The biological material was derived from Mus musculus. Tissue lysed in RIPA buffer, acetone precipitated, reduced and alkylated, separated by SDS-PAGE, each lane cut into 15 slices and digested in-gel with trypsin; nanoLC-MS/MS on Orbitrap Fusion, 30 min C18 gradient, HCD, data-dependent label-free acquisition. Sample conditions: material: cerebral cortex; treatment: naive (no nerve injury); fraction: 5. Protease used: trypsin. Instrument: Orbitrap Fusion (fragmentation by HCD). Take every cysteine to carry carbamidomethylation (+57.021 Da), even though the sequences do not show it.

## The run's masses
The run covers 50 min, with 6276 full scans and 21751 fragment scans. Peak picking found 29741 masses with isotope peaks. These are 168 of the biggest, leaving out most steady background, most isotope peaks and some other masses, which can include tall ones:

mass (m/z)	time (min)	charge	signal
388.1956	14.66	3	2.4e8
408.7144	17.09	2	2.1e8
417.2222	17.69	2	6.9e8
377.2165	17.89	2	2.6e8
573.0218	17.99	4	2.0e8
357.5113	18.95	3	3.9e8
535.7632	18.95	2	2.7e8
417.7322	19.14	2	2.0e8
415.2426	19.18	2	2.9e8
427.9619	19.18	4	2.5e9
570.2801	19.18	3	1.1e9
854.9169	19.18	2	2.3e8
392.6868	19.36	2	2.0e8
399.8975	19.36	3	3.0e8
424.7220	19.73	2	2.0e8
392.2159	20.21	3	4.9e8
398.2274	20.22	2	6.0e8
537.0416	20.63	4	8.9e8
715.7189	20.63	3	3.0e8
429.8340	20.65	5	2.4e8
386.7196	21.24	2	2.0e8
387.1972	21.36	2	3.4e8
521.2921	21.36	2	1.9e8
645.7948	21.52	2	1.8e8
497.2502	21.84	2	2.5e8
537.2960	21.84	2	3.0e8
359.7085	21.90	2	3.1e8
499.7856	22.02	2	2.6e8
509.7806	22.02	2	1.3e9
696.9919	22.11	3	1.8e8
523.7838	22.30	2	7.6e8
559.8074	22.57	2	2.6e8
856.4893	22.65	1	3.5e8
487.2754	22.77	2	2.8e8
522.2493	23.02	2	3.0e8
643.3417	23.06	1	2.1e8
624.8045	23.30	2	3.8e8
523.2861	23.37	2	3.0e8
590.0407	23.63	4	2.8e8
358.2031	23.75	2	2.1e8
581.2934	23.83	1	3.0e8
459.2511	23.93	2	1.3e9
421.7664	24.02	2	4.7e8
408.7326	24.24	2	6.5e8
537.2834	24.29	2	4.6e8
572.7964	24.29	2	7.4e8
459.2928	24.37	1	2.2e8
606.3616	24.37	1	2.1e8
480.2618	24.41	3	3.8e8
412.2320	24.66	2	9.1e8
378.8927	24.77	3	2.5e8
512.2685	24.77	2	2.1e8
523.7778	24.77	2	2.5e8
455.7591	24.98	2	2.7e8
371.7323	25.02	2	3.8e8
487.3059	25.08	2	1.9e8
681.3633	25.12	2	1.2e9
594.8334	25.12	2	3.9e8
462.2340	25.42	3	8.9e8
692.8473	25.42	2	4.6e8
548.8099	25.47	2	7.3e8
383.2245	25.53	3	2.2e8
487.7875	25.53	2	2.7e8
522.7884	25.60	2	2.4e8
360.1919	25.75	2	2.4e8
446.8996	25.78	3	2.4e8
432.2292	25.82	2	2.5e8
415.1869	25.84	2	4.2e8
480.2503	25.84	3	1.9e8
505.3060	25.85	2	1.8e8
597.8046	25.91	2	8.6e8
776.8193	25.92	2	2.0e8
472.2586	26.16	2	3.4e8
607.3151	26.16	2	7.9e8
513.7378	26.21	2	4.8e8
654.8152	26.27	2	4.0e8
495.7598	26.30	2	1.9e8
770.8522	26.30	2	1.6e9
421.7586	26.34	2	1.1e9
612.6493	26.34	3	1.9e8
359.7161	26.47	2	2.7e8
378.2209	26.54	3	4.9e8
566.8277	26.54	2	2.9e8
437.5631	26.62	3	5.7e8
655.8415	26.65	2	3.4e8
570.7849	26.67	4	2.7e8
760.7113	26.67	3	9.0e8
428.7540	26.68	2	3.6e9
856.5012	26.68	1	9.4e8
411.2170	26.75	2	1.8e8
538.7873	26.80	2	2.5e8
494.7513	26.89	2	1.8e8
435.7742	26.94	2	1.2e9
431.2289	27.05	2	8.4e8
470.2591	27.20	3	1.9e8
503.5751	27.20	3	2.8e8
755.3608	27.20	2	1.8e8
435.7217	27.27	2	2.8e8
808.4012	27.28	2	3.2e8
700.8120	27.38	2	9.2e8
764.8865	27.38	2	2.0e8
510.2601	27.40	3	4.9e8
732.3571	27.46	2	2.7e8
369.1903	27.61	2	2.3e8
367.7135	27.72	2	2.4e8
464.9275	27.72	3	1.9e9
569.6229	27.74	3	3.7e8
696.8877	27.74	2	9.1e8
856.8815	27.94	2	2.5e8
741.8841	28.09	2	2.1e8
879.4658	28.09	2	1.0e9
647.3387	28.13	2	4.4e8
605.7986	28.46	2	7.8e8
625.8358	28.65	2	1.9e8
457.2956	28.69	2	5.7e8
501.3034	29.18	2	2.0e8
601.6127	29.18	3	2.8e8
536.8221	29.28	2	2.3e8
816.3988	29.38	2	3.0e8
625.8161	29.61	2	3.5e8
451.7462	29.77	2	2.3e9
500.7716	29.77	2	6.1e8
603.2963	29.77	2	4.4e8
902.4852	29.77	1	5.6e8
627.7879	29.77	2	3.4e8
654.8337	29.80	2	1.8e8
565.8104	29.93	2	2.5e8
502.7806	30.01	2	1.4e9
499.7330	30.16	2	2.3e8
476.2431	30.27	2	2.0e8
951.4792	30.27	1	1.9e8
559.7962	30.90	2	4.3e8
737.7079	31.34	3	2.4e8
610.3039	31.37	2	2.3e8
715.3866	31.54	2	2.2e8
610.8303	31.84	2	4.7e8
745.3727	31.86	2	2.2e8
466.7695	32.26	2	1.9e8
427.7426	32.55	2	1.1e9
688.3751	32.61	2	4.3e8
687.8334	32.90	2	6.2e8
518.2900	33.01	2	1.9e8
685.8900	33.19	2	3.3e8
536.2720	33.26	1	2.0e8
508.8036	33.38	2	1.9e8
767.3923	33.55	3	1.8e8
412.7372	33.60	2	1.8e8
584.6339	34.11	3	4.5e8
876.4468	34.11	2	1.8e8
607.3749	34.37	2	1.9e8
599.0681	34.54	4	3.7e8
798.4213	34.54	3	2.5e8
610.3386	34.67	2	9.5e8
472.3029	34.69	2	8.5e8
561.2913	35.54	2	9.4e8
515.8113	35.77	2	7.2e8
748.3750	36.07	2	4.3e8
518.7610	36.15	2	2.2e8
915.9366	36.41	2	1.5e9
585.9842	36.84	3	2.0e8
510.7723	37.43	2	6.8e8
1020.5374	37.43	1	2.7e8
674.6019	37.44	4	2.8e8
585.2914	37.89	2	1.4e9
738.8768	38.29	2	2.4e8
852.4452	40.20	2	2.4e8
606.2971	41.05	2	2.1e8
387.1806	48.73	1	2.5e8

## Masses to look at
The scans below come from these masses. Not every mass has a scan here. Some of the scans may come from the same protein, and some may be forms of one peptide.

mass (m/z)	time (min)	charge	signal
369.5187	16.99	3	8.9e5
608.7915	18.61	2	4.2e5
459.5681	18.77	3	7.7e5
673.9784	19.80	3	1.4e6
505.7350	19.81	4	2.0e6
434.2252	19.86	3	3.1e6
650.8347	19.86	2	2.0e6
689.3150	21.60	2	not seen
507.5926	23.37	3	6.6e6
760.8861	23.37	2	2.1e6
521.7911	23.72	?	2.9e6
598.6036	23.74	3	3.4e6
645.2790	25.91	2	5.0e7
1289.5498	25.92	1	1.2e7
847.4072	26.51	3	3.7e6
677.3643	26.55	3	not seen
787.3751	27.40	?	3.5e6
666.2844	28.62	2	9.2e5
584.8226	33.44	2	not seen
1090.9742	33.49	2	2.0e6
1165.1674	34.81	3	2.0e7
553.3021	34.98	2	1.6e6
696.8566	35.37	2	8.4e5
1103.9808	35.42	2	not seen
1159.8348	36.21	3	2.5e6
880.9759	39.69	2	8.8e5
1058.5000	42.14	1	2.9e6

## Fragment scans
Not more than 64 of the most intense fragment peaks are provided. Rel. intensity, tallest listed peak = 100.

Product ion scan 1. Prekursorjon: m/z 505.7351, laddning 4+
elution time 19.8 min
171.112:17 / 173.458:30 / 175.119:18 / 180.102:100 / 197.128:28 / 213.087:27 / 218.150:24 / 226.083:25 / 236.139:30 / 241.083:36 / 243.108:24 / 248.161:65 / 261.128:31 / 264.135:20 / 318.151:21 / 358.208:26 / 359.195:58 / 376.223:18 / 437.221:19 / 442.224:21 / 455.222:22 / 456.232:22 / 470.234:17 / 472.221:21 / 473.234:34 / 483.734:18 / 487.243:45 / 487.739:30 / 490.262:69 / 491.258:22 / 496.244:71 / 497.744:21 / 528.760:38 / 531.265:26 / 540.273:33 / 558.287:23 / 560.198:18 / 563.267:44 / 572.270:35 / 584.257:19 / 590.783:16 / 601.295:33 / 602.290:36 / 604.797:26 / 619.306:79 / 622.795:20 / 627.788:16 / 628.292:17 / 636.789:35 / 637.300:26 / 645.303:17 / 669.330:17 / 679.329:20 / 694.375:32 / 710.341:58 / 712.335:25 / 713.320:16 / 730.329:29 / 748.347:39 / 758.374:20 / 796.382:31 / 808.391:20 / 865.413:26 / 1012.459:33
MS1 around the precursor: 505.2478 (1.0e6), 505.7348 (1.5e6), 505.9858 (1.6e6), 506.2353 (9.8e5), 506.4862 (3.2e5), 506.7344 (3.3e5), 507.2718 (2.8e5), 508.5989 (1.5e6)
Identified fragments: 248.161 [y2 +TK], 376.223 [y3 +Q], 490.262 [y4 +N], 619.306 [y5 +E], 748.347 [y6 +E], 261.128 [b2 +IM(ox)], 318.151 [b3 +G], 758.374 [b6 +FHR], 528.760 [b10²⁺], 572.270 [b11²⁺ +S], 636.789 [b12²⁺ +E], 358.208 [y3-H2O], 359.195 [y3-NH3], 180.102 [y3-NH3²⁺], 473.234 [y4-NH3], 601.295 [y5-H2O], 602.290 [y5-NH3], 730.329 [y6-H2O], 197.128 [b2-CH4SO], 584.257 [b5-H2O], 694.375 [b6-CH4SO], 563.267 [b11-H2O²⁺], 627.788 [b12-H2O²⁺], 628.292 [b12-NH3²⁺], 243.108 [int NQ]
Potential peptides:
1. IM(ox)GFHRPGSGSEEENQTK: 99%

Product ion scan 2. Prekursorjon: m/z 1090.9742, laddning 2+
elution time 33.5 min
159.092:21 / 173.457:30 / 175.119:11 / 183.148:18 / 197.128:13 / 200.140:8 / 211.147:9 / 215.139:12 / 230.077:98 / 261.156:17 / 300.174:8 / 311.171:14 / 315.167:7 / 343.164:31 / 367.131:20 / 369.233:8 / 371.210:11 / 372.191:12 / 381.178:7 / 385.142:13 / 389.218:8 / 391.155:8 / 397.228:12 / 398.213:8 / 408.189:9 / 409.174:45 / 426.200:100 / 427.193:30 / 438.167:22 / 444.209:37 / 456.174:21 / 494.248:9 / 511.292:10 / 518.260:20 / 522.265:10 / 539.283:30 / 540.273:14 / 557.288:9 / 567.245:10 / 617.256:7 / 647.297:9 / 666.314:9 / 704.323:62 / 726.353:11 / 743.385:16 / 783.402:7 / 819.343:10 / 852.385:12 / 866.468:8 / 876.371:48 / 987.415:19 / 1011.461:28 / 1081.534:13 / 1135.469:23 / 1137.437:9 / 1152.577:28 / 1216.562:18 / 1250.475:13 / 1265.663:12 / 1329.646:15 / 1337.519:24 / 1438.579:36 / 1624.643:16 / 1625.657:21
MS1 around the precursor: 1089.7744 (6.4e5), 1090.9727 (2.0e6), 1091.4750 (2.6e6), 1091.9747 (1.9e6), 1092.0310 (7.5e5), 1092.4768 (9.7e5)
Identified fragments: 261.156 [y2 +NK], 389.218 [y3 +Q], 518.260 [y4 +E], 647.297 [y5 +E], 704.323 [y6 +G], 819.343 [y7 +D], 876.371 [y8 +G], 1135.469 [y10 +MQ], 1250.475 [y11 +D], 1337.519 [y12 +S], 1438.579 [y13 +T], 1624.643 [y14 +W], 230.077 [b2 +DN], 343.164 [b3 +L], 444.209 [b4 +T], 557.288 [b5 +L], 743.385 [b6 +W], 372.191 [y3-NH3], 987.415 [y9-NH3], 426.200 [b4-H2O], 539.283 [b5-H2O], 540.273 [b5-NH3], 726.353 [b6-NH3], 315.167 [a3], 197.128 [int LT-H2O], 215.139 [int LT], 159.092 [Imm-W], 1625.657 [y14 isotope]
Potential peptides:
1. DNLTLWTSDMQGDGEEQNK: 99%

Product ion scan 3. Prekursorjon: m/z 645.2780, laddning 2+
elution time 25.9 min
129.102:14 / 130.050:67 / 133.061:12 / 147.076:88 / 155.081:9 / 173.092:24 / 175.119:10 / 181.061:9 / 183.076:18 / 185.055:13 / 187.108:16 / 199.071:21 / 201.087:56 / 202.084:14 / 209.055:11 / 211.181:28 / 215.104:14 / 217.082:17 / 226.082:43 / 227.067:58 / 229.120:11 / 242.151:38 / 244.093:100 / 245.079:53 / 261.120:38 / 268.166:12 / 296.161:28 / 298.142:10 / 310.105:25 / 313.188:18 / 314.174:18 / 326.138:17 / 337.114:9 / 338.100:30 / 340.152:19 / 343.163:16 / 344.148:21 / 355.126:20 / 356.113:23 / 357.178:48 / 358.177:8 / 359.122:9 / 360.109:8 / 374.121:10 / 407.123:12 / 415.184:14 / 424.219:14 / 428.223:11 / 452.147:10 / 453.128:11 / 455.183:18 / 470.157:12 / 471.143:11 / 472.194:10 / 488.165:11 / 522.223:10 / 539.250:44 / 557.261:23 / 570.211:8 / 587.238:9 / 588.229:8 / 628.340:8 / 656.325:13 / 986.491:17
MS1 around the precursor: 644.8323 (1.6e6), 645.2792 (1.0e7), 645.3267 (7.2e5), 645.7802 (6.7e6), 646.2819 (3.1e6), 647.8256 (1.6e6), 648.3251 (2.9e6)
Identified fragments: 147.076 [y1 +Q], 261.120 [y2 +N], 201.087 [b2 +EA], 314.174 [b3 +L], 557.261 [b5 +QD], 656.325 [b6 +V], 130.050 [y1-NH3], 244.093 [y2-NH3], 488.165 [y4-NH3], 183.076 [b2-H2O], 296.161 [b3-H2O], 424.219 [b4-H2O], 539.250 [b5-H2O], 173.092 [a2], 313.188 [int ALQ], 343.163 [int QDV], 344.148 [int DVE], 357.178 [int LQD], 359.122 [int DEN], 374.121 [int EDE]
Potential peptides:
1. EALQDVEDENQ: 99%

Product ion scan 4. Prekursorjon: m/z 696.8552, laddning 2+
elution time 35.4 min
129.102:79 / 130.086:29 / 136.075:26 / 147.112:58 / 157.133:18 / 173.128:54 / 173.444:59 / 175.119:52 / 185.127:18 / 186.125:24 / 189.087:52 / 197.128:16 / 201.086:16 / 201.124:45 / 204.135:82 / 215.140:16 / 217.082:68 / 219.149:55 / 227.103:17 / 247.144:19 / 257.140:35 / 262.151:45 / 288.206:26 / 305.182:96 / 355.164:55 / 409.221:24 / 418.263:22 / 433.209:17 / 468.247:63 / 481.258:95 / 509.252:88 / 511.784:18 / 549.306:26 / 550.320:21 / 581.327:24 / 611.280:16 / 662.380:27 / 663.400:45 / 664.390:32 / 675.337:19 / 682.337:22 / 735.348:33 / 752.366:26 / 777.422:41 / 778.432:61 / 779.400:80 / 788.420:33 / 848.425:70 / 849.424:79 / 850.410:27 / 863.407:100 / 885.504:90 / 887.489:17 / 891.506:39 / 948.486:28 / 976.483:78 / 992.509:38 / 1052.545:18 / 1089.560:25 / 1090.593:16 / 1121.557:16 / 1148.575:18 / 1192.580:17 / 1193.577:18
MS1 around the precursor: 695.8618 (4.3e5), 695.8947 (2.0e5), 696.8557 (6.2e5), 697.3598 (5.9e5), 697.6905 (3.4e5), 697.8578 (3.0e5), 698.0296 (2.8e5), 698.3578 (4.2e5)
Identified fragments: 175.119 [y1 +R], 288.206 [y2 +L], 675.337 [y5 +EEE], 788.420 [y6 +L], 468.247 [y7²⁺ +F], 992.509 [y8 +G], 1121.557 [y9 +E], 1192.580 [y10 +A], 201.124 [b2 +SL], 173.128 [a2], 1193.577 [y10 isotope]
Potential peptides:
1. SLAEGFLEEELR: 90%

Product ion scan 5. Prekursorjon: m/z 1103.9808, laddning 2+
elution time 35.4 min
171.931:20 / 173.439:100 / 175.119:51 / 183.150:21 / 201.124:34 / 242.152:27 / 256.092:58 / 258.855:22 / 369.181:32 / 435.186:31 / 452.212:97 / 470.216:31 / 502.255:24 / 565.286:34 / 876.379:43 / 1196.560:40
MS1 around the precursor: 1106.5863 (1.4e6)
Identified fragments: 876.379 [y8], 256.092 [b2 +(+26)-DN], 369.181 [b3 +L], 470.216 [b4 +T], 452.212 [b4-H2O]
Potential peptides:
1. (+26)-DNLTLWTSDMQGDGEEQNK: 35%
2. something unlisted: 65%

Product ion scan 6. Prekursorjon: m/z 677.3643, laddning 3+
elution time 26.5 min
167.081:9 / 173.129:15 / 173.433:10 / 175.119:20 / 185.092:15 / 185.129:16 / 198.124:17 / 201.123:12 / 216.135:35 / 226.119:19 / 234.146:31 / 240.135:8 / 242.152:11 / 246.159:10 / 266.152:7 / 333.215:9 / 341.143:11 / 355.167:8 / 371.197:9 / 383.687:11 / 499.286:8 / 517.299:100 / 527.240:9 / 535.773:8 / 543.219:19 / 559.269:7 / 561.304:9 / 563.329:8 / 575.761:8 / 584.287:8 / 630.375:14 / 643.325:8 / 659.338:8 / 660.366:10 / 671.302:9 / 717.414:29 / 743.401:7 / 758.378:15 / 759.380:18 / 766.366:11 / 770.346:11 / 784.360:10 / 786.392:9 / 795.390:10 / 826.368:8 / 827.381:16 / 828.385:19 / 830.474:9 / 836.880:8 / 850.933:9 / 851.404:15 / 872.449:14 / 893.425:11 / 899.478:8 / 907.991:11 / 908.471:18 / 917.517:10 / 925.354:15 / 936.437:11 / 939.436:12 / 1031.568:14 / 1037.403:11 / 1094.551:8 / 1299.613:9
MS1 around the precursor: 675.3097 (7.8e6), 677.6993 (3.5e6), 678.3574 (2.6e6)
Identified fragments: 234.146 [y2 +SK], 333.215 [y3 +V], 517.299 [y5 +PS], 630.375 [y6 +I], 717.414 [y7 +S], 1031.568 [y10 +NSL], 907.991 [y17²⁺], 216.135 [b2 +SK], 499.286 [y5-H2O], 850.933 [y16-NH3²⁺], 899.478 [y17-NH3²⁺], 198.124 [b2-H2O], 341.143 [int PQD], 671.302 [int PQDSDK]
Potential peptides:
1. SKPQDSDKLNSLSIPSVSK: 90%

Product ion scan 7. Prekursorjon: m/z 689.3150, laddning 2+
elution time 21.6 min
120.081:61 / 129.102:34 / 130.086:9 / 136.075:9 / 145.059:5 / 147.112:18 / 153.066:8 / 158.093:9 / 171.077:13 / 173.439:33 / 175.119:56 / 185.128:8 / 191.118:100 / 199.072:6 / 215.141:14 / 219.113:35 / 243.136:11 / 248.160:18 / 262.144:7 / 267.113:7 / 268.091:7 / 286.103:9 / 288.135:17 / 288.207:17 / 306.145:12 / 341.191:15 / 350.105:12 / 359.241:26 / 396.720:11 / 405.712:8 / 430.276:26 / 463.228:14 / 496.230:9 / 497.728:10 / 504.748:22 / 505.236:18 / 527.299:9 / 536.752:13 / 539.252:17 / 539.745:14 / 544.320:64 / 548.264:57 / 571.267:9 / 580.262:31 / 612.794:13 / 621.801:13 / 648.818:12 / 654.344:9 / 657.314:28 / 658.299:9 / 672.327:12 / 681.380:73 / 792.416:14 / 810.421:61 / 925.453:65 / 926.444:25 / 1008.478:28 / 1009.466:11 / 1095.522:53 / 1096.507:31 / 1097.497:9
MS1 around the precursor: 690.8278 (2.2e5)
Identified fragments: 175.119 [y1 +R], 288.207 [y2 +L], 359.241 [y3 +A], 430.276 [y4 +A], 544.320 [y5 +N], 681.380 [y6 +H], 341.191 [y6²⁺], 810.421 [y7 +E], 405.712 [y7²⁺], 925.453 [y8 +D], 463.228 [y8²⁺], 536.752 [y9²⁺ +M(ox)], 580.262 [y10²⁺ +S], 219.113 [b2 +AF], 306.145 [b3 +S], 158.093 [y1-NH3], 527.299 [y5-NH3], 792.416 [y7-H2O], 504.748 [y9-CH4SO²⁺], 1095.522 [y10-CH4SO], 548.264 [y10-CH4SO²⁺], 288.135 [b3-H2O], 191.118 [a2], 657.314 [prec-CH4SO²⁺], 185.128 [int AL], 120.081 [Imm-F]
Potential peptides:
1. AFSM(ox)DEHNAALR: 99%

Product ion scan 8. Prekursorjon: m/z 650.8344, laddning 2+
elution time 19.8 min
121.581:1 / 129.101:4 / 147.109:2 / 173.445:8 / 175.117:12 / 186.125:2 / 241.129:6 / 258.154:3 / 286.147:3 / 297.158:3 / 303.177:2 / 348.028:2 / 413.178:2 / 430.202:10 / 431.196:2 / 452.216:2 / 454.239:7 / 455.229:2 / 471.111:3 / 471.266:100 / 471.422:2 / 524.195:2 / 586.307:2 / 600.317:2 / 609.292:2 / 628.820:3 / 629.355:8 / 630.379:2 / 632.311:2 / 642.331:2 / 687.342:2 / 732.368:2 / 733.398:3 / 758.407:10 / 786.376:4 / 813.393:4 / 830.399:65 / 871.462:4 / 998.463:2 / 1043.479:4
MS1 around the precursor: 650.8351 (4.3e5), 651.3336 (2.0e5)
Identified fragments: 175.117 [y1 +R], 303.177 [y2 +Q], 471.266 [y4 +PA], 871.462 [y8], 600.317 [y11²⁺ +RGD], 258.154 [b2 +TR], 430.202 [b4 +GD], 830.399 [b8], 286.147 [y2-NH3], 454.239 [y4-NH3], 241.129 [b2-NH3], 413.178 [b4-NH3], 455.229 [b9-H2O²⁺]
Potential peptides:
1. TRGDLTADPAQR: 99%

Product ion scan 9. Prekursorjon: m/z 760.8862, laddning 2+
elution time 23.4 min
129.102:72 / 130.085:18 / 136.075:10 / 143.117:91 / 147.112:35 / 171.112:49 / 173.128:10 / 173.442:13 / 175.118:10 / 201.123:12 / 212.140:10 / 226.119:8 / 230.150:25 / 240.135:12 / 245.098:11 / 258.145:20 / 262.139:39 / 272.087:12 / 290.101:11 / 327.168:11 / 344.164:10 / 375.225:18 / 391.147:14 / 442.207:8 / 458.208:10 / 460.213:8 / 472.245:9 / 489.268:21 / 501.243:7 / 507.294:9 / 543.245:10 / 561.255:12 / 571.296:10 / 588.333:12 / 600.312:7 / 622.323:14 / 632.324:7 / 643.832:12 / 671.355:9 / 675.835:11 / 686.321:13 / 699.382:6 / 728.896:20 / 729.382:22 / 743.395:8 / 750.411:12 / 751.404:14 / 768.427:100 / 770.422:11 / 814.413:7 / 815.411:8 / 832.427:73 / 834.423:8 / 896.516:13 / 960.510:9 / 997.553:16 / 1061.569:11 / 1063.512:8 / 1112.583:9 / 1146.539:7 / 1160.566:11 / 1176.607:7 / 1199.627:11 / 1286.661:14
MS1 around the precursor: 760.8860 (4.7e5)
Identified fragments: 147.112 [y1 +K], 262.139 [y2 +D], 375.225 [y3 +L], 489.268 [y4 +N], 588.333 [y5 +V], 832.427 [y7 +PM(ox)], 960.510 [y8 +K], 1061.569 [y9 +T], 1176.607 [y10 +D], 632.324 [y11²⁺ +S], 675.835 [y12²⁺ +S], 171.112 [b2 +GL], 258.145 [b3 +S], 561.255 [b6 +SDT], 1146.539 [b11], 129.102 [y1-H2O], 130.085 [y1-NH3], 472.245 [y4-NH3], 768.427 [y7-CH4SO], 814.413 [y7-H2O], 815.411 [y7-NH3], 896.516 [y8-CH4SO], 1199.627 [y11-CH4SO], 1286.661 [y12-CH4SO], 643.832 [y12-CH4SO²⁺], 240.135 [b3-H2O], 327.168 [b4-H2O], 543.245 [b6-H2O], 458.208 [b9-H2O²⁺], 143.117 [a2], 230.150 [a3], 173.128 [int LS-CO], 201.123 [int LS], 245.098 [int PM(ox)], 272.087 [int SSD-H2O], 290.101 [int SSD], 344.164 [int PM(ox)V], 391.147 [int SSDT], 571.296 [int PM(ox)VNL], 686.321 [int PM(ox)VNLD]
Potential peptides:
1. GLSSDTKPM(ox)VNLDK: 99%

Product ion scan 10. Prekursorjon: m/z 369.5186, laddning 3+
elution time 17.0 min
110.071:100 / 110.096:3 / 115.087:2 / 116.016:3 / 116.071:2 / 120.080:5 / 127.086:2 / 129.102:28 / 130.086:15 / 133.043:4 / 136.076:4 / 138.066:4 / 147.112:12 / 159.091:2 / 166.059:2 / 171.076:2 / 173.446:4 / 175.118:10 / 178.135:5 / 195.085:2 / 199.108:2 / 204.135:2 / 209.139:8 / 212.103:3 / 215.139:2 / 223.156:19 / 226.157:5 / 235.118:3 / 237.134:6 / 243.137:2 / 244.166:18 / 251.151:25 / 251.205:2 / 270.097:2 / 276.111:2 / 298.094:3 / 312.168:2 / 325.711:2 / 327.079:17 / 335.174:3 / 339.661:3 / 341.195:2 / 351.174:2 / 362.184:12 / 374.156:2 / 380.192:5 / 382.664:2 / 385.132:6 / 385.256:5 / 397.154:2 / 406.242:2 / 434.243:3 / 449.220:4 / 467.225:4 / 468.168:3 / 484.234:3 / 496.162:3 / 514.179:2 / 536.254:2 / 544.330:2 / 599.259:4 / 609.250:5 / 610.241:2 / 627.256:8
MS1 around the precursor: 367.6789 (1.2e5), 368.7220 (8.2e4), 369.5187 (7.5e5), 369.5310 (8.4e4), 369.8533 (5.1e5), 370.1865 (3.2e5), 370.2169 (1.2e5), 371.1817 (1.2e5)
Identified fragments: 147.112 [y1 +K], 244.166 [y2 +P], 251.151 [b2 +HL], 380.192 [b3 +E], 467.225 [b4 +S], 627.256 [b5 +C], 382.664 [b6²⁺ +H], 129.102 [y1-H2O], 130.086 [y1-NH3], 226.157 [y2-H2O], 362.184 [b3-H2O], 449.220 [b4-H2O], 609.250 [b5-H2O], 223.156 [a2], 599.259 [a5], 209.139 [int HV-CO], 215.139 [int LE-CO], 237.134 [int HV], 243.137 [int LE], 298.094 [int CH], 385.132 [int SCH], 110.071 [Imm-H], 133.043 [Imm-C(cam)]
Potential peptides:
1. HLESCHVPK: 99%

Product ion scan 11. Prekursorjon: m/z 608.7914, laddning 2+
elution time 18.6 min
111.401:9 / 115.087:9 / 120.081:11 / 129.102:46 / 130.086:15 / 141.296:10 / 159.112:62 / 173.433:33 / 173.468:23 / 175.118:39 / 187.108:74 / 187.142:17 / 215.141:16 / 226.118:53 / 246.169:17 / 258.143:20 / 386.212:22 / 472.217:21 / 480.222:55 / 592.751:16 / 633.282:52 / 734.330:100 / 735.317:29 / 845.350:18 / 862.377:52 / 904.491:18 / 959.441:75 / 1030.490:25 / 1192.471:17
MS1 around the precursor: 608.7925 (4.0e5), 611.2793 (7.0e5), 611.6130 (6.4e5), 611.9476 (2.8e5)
Identified fragments: 175.118 [y1 +R], 386.212 [y3 +PN], 633.282 [y5 +SC], 734.330 [y6 +T], 862.377 [y7 +Q], 959.441 [y8 +P], 480.222 [y8²⁺], 1030.490 [y9 +A], 187.108 [b2 +SV], 258.143 [b3 +A], 845.350 [y7-NH3], 159.112 [a2], 226.118 [int PQ]
Potential peptides:
1. SVAPQTSCPNR: 99%

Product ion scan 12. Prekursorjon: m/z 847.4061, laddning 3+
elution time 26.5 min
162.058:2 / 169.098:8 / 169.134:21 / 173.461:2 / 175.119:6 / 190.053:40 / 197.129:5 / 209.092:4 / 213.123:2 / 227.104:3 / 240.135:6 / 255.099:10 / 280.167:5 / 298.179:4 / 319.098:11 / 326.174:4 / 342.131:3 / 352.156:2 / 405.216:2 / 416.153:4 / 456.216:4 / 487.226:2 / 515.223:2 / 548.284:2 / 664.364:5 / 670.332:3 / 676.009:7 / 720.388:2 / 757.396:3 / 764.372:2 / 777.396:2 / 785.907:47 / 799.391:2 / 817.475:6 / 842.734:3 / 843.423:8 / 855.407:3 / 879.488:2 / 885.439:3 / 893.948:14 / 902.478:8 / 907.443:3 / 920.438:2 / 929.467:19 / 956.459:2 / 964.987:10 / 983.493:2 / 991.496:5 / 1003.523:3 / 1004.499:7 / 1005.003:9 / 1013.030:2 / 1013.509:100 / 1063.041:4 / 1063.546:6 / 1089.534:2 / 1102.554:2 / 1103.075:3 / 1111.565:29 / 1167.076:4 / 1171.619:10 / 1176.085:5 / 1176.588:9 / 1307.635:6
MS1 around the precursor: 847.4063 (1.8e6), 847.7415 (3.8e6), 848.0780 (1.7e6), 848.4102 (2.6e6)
Identified fragments: 175.119 [y1 +R], 548.284 [y5], 902.478 [y9], 1003.523 [y10 +T], 1171.619 [y12 +PA], 664.364 [y13²⁺ +R], 757.396 [y15²⁺ +GE], 785.907 [y16²⁺ +G], 843.423 [y17²⁺ +D], 893.948 [y18²⁺ +T], 929.467 [y19²⁺ +A], 964.987 [y20²⁺ +A], 1013.509 [y21²⁺ +P], 1063.041 [y22²⁺ +V], 1111.565 [y23²⁺ +P], 1176.085 [y24²⁺ +E], 190.053 [b1 +(ac)-M(ox)], 319.098 [b2 +E], 416.153 [b3 +P], 515.223 [b4 +V], 855.407 [b8], 885.439 [y9-NH3], 777.396 [y16-NH3²⁺], 956.459 [y20-NH3²⁺], 1004.499 [y21-H2O²⁺], 1005.003 [y21-NH3²⁺], 1102.554 [y23-H2O²⁺], 1103.075 [y23-NH3²⁺], 1167.076 [y24-H2O²⁺], 255.099 [b2-CH4SO], 352.156 [b3-CH4SO], 162.058 [a1], 487.226 [a4], 169.098 [int PA], 169.134 [int PV-CO], 197.129 [int PV], 209.092 [int EP-H2O], 227.104 [int EP], 240.135 [int PAA], 326.174 [int EPV], 456.216 [int PAATD], 1063.546 [y22²⁺ isotope], 1176.588 [y24²⁺ isotope]
Potential peptides:
1. (ac)-M(ox)EPVPAATDGGERPATPSGLSASQR: 99%

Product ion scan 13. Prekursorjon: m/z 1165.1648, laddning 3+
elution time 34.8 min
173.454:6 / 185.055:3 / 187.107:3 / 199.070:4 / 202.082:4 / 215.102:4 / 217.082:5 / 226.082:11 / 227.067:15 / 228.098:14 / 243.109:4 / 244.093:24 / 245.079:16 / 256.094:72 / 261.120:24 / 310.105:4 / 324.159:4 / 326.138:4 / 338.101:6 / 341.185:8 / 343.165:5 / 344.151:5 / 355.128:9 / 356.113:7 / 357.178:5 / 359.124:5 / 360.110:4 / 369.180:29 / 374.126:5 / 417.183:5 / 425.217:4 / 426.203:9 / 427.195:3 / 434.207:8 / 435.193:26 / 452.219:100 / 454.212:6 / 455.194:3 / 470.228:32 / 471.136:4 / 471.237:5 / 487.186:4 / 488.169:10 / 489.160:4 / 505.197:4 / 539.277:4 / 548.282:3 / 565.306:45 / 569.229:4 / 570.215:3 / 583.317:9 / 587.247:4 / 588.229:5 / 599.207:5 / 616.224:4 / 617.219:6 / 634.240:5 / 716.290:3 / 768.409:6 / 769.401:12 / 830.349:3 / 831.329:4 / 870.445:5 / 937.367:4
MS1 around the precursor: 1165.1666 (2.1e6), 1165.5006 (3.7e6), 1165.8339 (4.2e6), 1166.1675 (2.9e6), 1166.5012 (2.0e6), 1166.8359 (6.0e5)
Identified fragments: 261.120 [y2 +NQ], 505.197 [y4 +DE], 634.240 [y5 +E], 256.094 [b2 +(+26)-DN], 369.180 [b3 +L], 470.228 [b4 +T], 583.317 [b5 +L], 769.401 [b6 +W], 870.445 [b7 +T], 244.093 [y2-NH3], 487.186 [y4-H2O], 488.169 [y4-NH3], 616.224 [y5-H2O], 617.219 [y5-NH3], 716.290 [y6-NH3], 452.219 [b4-H2O], 565.306 [b5-H2O], 228.098 [a2], 341.185 [a3], 217.082 [int ED-CO], 227.067 [int ED-H2O], 245.079 [int ED], 326.138 [int DVE-H2O], 343.165 [int QDV], 344.151 [int DVE], 356.113 [int EDE-H2O], 357.178 [int LQD], 359.124 [int DEN], 374.126 [int EDE]
Potential peptides:
1. (+26)-DNLTLWTSDM(ox)QGDGEEQNKEALQDVEDENQ: 40%
2. something unlisted: 60%

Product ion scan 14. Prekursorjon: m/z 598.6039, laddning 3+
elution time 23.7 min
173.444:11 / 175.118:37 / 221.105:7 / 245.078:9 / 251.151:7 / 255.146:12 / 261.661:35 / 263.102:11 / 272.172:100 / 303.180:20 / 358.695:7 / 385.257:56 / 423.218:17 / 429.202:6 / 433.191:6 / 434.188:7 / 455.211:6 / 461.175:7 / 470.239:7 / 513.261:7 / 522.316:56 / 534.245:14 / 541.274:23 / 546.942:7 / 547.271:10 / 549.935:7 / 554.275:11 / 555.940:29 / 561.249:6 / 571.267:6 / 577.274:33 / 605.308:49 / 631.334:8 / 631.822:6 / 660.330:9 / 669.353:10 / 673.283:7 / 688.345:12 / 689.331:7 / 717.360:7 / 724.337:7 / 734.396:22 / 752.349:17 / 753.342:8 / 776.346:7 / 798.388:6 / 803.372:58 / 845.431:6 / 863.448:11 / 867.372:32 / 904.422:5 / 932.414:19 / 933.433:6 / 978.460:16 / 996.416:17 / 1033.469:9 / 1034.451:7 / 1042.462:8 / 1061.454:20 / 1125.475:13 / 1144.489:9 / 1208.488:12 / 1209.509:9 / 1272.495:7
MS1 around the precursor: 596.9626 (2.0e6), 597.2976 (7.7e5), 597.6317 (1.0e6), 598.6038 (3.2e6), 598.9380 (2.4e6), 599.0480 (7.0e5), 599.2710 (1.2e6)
Identified fragments: 175.118 [y1 +R], 272.172 [y2 +P], 385.257 [y3 +L], 522.316 [y4 +H], 261.661 [y4²⁺], 669.353 [y5 +M(ox)], 798.388 [y6 +E], 1042.462 [y8 +DE], 433.191 [b3 +M(ox)RE], 752.349 [b6 +TAF], 867.372 [b7 +D], 434.188 [b7²⁺], 996.416 [b8 +E], 1272.495 [b10 +EM(ox)], 255.146 [y2-NH3], 734.396 [y6-CH4SO], 455.211 [y7-H2O²⁺], 470.239 [b4-CH4SO], 541.274 [b5-CH4SO], 688.345 [b6-CH4SO], 803.372 [b7-CH4SO], 932.414 [b8-CH4SO], 1061.454 [b9-CH4SO], 1208.488 [b10-CH4SO], 577.274 [prec-CH4SO³⁺], 245.078 [int DE], 251.151 [int HL], 263.102 [int FD]
Potential peptides:
1. M(ox)RETAFDEEM(ox)HLPR: 99%

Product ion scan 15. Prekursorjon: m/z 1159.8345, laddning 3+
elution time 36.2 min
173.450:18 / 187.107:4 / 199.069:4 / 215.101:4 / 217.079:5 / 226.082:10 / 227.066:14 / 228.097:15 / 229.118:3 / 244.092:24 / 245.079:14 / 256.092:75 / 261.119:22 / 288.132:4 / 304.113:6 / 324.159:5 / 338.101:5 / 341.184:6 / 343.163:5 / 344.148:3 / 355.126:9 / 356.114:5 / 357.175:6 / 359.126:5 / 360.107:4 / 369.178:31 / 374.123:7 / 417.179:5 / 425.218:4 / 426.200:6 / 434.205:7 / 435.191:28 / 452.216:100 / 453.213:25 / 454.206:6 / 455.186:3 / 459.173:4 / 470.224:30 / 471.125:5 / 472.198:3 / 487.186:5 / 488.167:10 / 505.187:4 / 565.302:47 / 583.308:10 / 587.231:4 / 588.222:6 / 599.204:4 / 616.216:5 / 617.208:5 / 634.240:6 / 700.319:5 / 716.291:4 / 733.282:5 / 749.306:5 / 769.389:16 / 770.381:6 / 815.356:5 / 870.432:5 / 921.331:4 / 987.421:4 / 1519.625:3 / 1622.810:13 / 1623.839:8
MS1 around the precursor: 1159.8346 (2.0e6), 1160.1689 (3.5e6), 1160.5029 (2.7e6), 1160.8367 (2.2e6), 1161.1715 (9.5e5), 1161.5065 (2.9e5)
Identified fragments: 261.119 [y2 +NQ], 505.187 [y4 +DE], 634.240 [y5 +E], 256.092 [b2 +(+26)-DN], 369.178 [b3 +L], 470.224 [b4 +T], 583.308 [b5 +L], 769.389 [b6 +W], 870.432 [b7 +T], 244.092 [y2-NH3], 487.186 [y4-H2O], 488.167 [y4-NH3], 616.216 [y5-H2O], 617.208 [y5-NH3], 700.319 [y12-H2O²⁺], 452.216 [b4-H2O], 565.302 [b5-H2O], 228.097 [a2], 341.184 [a3], 187.107 [int DV-CO], 215.101 [int DV], 227.066 [int ED-H2O], 229.118 [int VE], 245.079 [int ED], 288.132 [int WT], 304.113 [int TSD], 343.163 [int QDV], 357.175 [int LQD], 459.173 [int DVED]
Potential peptides:
1. (+26)-DNLTLWTSDMQGDGEEQNKEALQDVEDENQ: 40%
2. something unlisted: 60%

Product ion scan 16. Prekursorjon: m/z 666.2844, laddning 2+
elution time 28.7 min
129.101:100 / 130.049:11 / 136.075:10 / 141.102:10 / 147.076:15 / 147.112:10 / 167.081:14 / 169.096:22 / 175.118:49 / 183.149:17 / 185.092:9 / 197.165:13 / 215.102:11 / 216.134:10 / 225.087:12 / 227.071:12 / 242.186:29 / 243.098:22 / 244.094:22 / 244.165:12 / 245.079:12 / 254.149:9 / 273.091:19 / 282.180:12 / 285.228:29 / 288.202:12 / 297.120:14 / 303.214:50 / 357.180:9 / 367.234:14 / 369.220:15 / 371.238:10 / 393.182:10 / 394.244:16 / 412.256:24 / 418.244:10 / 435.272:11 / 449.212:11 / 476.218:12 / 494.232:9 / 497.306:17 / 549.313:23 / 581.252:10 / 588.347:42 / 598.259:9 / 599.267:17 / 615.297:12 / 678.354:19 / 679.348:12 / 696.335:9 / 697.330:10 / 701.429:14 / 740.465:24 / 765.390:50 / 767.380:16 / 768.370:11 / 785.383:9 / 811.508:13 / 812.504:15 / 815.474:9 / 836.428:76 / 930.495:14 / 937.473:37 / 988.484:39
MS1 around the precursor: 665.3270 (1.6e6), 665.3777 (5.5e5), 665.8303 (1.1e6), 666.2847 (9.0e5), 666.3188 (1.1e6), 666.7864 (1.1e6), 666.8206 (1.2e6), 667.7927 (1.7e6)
Identified fragments: 147.076 [y1 +Q], 243.098 [b2 +(ac)-EA], 599.267 [b5 +LQD], 130.049 [y1-NH3], 244.094 [y2-NH3], 225.087 [b2-H2O], 581.252 [b5-H2O], 215.102 [a2]
Potential peptides:
1. (ac)-EALQDVEDENQ: 35%
2. something unlisted: 65%

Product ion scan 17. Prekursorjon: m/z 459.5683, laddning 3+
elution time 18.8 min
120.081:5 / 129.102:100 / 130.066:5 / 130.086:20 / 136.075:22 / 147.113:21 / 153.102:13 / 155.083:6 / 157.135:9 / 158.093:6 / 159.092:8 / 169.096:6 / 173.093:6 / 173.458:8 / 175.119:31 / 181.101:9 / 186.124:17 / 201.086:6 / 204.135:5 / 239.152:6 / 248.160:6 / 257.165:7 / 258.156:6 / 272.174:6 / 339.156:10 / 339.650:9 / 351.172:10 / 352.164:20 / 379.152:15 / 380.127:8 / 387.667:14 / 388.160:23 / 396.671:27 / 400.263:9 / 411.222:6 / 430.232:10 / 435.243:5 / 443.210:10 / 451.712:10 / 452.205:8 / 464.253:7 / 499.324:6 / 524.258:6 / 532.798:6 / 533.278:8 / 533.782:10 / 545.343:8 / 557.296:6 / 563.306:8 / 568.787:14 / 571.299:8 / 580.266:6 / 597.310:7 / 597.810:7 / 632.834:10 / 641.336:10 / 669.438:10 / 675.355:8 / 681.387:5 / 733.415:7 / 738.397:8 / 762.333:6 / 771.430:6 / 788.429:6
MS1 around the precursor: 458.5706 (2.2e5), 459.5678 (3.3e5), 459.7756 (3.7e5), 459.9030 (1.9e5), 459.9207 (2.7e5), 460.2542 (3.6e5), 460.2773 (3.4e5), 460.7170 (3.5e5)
Identified fragments: -
Potential peptides: not identified

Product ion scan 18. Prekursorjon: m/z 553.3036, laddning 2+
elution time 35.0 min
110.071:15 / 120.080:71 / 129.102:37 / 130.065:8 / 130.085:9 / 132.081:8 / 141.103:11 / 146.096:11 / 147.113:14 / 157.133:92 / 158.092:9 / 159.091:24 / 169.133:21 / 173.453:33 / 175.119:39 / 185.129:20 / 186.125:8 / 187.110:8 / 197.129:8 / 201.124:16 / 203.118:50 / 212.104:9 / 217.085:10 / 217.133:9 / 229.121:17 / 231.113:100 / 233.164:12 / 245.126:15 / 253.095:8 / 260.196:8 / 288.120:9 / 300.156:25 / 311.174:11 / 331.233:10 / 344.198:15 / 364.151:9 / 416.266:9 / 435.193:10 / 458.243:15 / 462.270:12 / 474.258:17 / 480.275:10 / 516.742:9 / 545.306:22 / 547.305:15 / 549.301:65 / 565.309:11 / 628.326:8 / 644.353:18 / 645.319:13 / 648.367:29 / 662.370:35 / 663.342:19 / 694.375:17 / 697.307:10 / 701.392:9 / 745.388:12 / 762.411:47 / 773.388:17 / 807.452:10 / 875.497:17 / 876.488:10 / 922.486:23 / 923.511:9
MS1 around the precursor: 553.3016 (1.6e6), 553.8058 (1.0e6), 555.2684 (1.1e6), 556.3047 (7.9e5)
Identified fragments: 175.119 [y1 +R], 462.270 [y4 +SIS], 549.301 [y5 +S], 648.367 [y6 +V], 762.411 [y7 +N], 875.497 [y8 +L], 231.113 [b2 +(+26)-FG], 344.198 [b3 +L], 458.243 [b4 +N], 158.092 [y1-NH3], 245.126 [y2-NH3], 745.388 [y7-NH3], 146.096 [a1], 203.118 [a2], 120.080 [Imm-F]
Potential peptides:
1. (+26)-FGLNVSSISR: 90%

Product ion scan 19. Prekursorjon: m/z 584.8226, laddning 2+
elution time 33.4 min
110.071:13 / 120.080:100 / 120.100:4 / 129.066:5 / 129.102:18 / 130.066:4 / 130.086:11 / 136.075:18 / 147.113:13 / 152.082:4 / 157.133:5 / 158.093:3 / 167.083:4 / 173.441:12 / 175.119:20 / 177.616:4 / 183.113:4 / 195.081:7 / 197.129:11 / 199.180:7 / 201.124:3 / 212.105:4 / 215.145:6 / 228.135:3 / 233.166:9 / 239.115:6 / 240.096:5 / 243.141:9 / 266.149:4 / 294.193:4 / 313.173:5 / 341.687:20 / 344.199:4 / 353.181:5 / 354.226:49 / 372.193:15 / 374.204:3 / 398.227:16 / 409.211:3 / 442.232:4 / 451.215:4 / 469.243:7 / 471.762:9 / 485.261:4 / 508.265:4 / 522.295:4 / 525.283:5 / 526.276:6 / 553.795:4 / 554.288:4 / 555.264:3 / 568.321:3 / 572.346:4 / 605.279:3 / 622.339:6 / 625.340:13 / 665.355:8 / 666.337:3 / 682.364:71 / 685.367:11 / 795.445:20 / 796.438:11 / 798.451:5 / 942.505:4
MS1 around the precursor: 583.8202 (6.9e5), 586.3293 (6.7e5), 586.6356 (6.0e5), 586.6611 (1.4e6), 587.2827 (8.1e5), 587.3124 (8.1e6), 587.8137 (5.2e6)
Identified fragments: -
Potential peptides: no reliable match

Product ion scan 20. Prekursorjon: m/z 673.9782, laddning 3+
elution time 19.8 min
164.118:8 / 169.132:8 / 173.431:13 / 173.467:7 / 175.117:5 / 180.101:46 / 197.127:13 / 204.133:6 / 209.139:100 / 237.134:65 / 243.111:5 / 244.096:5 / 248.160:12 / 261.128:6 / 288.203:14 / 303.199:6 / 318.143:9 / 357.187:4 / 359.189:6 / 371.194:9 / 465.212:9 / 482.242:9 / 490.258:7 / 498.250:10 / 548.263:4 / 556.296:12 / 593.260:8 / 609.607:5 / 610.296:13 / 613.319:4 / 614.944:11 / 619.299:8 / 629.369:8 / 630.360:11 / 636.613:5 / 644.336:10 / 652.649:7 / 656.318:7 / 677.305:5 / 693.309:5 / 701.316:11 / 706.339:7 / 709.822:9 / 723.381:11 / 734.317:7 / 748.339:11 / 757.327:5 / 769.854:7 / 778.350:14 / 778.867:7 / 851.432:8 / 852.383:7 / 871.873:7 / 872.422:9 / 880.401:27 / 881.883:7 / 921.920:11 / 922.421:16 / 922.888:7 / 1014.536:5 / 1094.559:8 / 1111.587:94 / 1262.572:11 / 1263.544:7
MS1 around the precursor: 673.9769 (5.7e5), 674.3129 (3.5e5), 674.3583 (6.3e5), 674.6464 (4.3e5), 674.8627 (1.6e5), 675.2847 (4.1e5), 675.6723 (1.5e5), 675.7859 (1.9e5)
Same neutral mass as scan 1, in a different charge state and at about the same time. Recurring here: scan 1's b2, b3, y2, y4, y5 and y6.
Identified fragments: 248.160 [y2 +TK], 490.258 [y4 +NQ], 619.299 [y5 +E], 748.339 [y6 +E], 1262.572 [y12], 709.822 [y13²⁺ +R], 778.350 [y14²⁺ +H], 880.401 [y16²⁺ +GF], 261.128 [b2 +IM(ox)], 318.143 [b3 +G], 465.212 [b4 +F], 701.316 [b13²⁺], 359.189 [y3-NH3], 180.101 [y3-NH3²⁺], 769.854 [y14-NH3²⁺], 871.873 [y16-NH3²⁺], 197.127 [b2-CH4SO], 243.111 [b2-H2O], 757.327 [b14-NH3²⁺], 498.250 [int GFHR]
Potential peptides:
1. IM(ox)GFHRPGSGSEEENQTK: 99%

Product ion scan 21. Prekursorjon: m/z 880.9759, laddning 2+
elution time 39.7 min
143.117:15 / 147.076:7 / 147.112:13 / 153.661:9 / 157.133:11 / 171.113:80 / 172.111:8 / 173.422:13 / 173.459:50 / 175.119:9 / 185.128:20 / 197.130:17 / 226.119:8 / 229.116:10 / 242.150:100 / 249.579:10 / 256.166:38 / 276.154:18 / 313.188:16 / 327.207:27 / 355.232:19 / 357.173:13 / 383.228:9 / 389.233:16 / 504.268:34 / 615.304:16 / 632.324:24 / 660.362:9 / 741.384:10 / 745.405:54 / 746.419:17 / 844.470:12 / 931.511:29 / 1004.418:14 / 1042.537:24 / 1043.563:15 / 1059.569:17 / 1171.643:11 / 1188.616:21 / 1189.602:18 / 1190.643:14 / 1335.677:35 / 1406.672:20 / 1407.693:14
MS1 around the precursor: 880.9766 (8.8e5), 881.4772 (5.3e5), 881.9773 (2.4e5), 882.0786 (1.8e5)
Identified fragments: 147.112 [y1 +K], 276.154 [y2 +E], 389.233 [y3 +L], 504.268 [y4 +D], 632.324 [y5 +Q], 745.405 [y6 +L], 844.470 [y7 +V], 931.511 [y8 +S], 1059.569 [y9 +Q], 1188.616 [y10 +E], 1335.677 [y11 +F], 171.113 [b2 +VA], 242.150 [b3 +A], 355.232 [b4 +L], 615.304 [y5-NH3], 1042.537 [y9-NH3], 143.117 [a2], 157.133 [int AL-CO], 185.128 [int AL], 229.116 [int DL], 256.166 [int AAL]
Potential peptides:
1. VAALAFEQSVLQDLEK: 99%

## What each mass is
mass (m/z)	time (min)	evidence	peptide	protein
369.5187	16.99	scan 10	HLESCHVPK	Oxnad1
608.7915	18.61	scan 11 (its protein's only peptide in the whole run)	SVAPQTSCPNR	Anks1b (rests on one peptide)
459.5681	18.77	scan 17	unknown	-
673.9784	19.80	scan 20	IM(ox)GFHRPGSGSEEENQTK	Camlg
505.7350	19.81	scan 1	IM(ox)GFHRPGSGSEEENQTK	Camlg
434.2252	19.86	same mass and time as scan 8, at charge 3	TRGDLTADPAQR	Camlg
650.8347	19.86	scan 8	TRGDLTADPAQR	Camlg
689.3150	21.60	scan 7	AFSM(ox)DEHNAALR	Gprc5b
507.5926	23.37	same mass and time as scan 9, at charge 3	GLSSDTKPM(ox)VNLDK	Sarnp
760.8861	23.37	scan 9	GLSSDTKPM(ox)VNLDK	Sarnp
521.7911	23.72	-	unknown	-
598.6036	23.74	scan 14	M(ox)RETAFDEEM(ox)HLPR	Gprc5b
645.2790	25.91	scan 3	EALQDVEDENQ	Ywhae
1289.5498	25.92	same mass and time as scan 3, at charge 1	EALQDVEDENQ	Ywhae
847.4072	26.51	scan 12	(ac)-M(ox)EPVPAATDGGERPATPSGLSASQR	Camlg
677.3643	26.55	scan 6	SKPQDSDKLNSLSIPSVSK	Camlg
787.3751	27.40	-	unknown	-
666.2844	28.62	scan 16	(ac)-EALQDVEDENQ (only a guess)	Ywhae, if the peptide is right
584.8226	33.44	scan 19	unknown	-
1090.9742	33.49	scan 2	DNLTLWTSDMQGDGEEQNK	Ywhae
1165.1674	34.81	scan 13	(+26)-DNLTLWTSDM(ox)QGDGEEQNKEALQDVEDENQ (only a guess)	Ywhae, if the peptide is right
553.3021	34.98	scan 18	(+26)-FGLNVSSISR	Sarnp
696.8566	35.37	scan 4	SLAEGFLEEELR	Smug1
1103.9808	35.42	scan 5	(+26)-DNLTLWTSDMQGDGEEQNK (only a guess)	Ywhae, if the peptide is right
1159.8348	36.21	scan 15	(+26)-DNLTLWTSDMQGDGEEQNKEALQDVEDENQ (only a guess)	Ywhae, if the peptide is right
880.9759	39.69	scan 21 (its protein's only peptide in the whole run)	VAALAFEQSVLQDLEK	Rab36 (rests on one peptide)
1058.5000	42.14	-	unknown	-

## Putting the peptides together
- Scans 1, 6, 8, 12 and 20: 4 peptides of Guided entry of tail-anchored proteins factor CAMLG (Camlg, P49070). These scans cover residues 1-25, 45-81 and 133-144 of its 294 residues.
- Scans 2 and 3: 2 peptides of 14-3-3 protein epsilon (Ywhae, P62259). These scans cover residues 226-255 of its 255 residues. Scans 5, 13, 15 and 16 may belong here too.
- Scans 7 and 14: 2 peptides of G-protein coupled receptor family C group 5 member B (Gprc5b, Q923Z0). These scans cover residues 315-328 and 335-346 of its 410 residues.
- Scans 9 and 18: 2 peptides of SAP domain-containing ribonucleoprotein (Sarnp, Q9D1J3). These scans cover residues 136-149 and 157-166 of its 210 residues.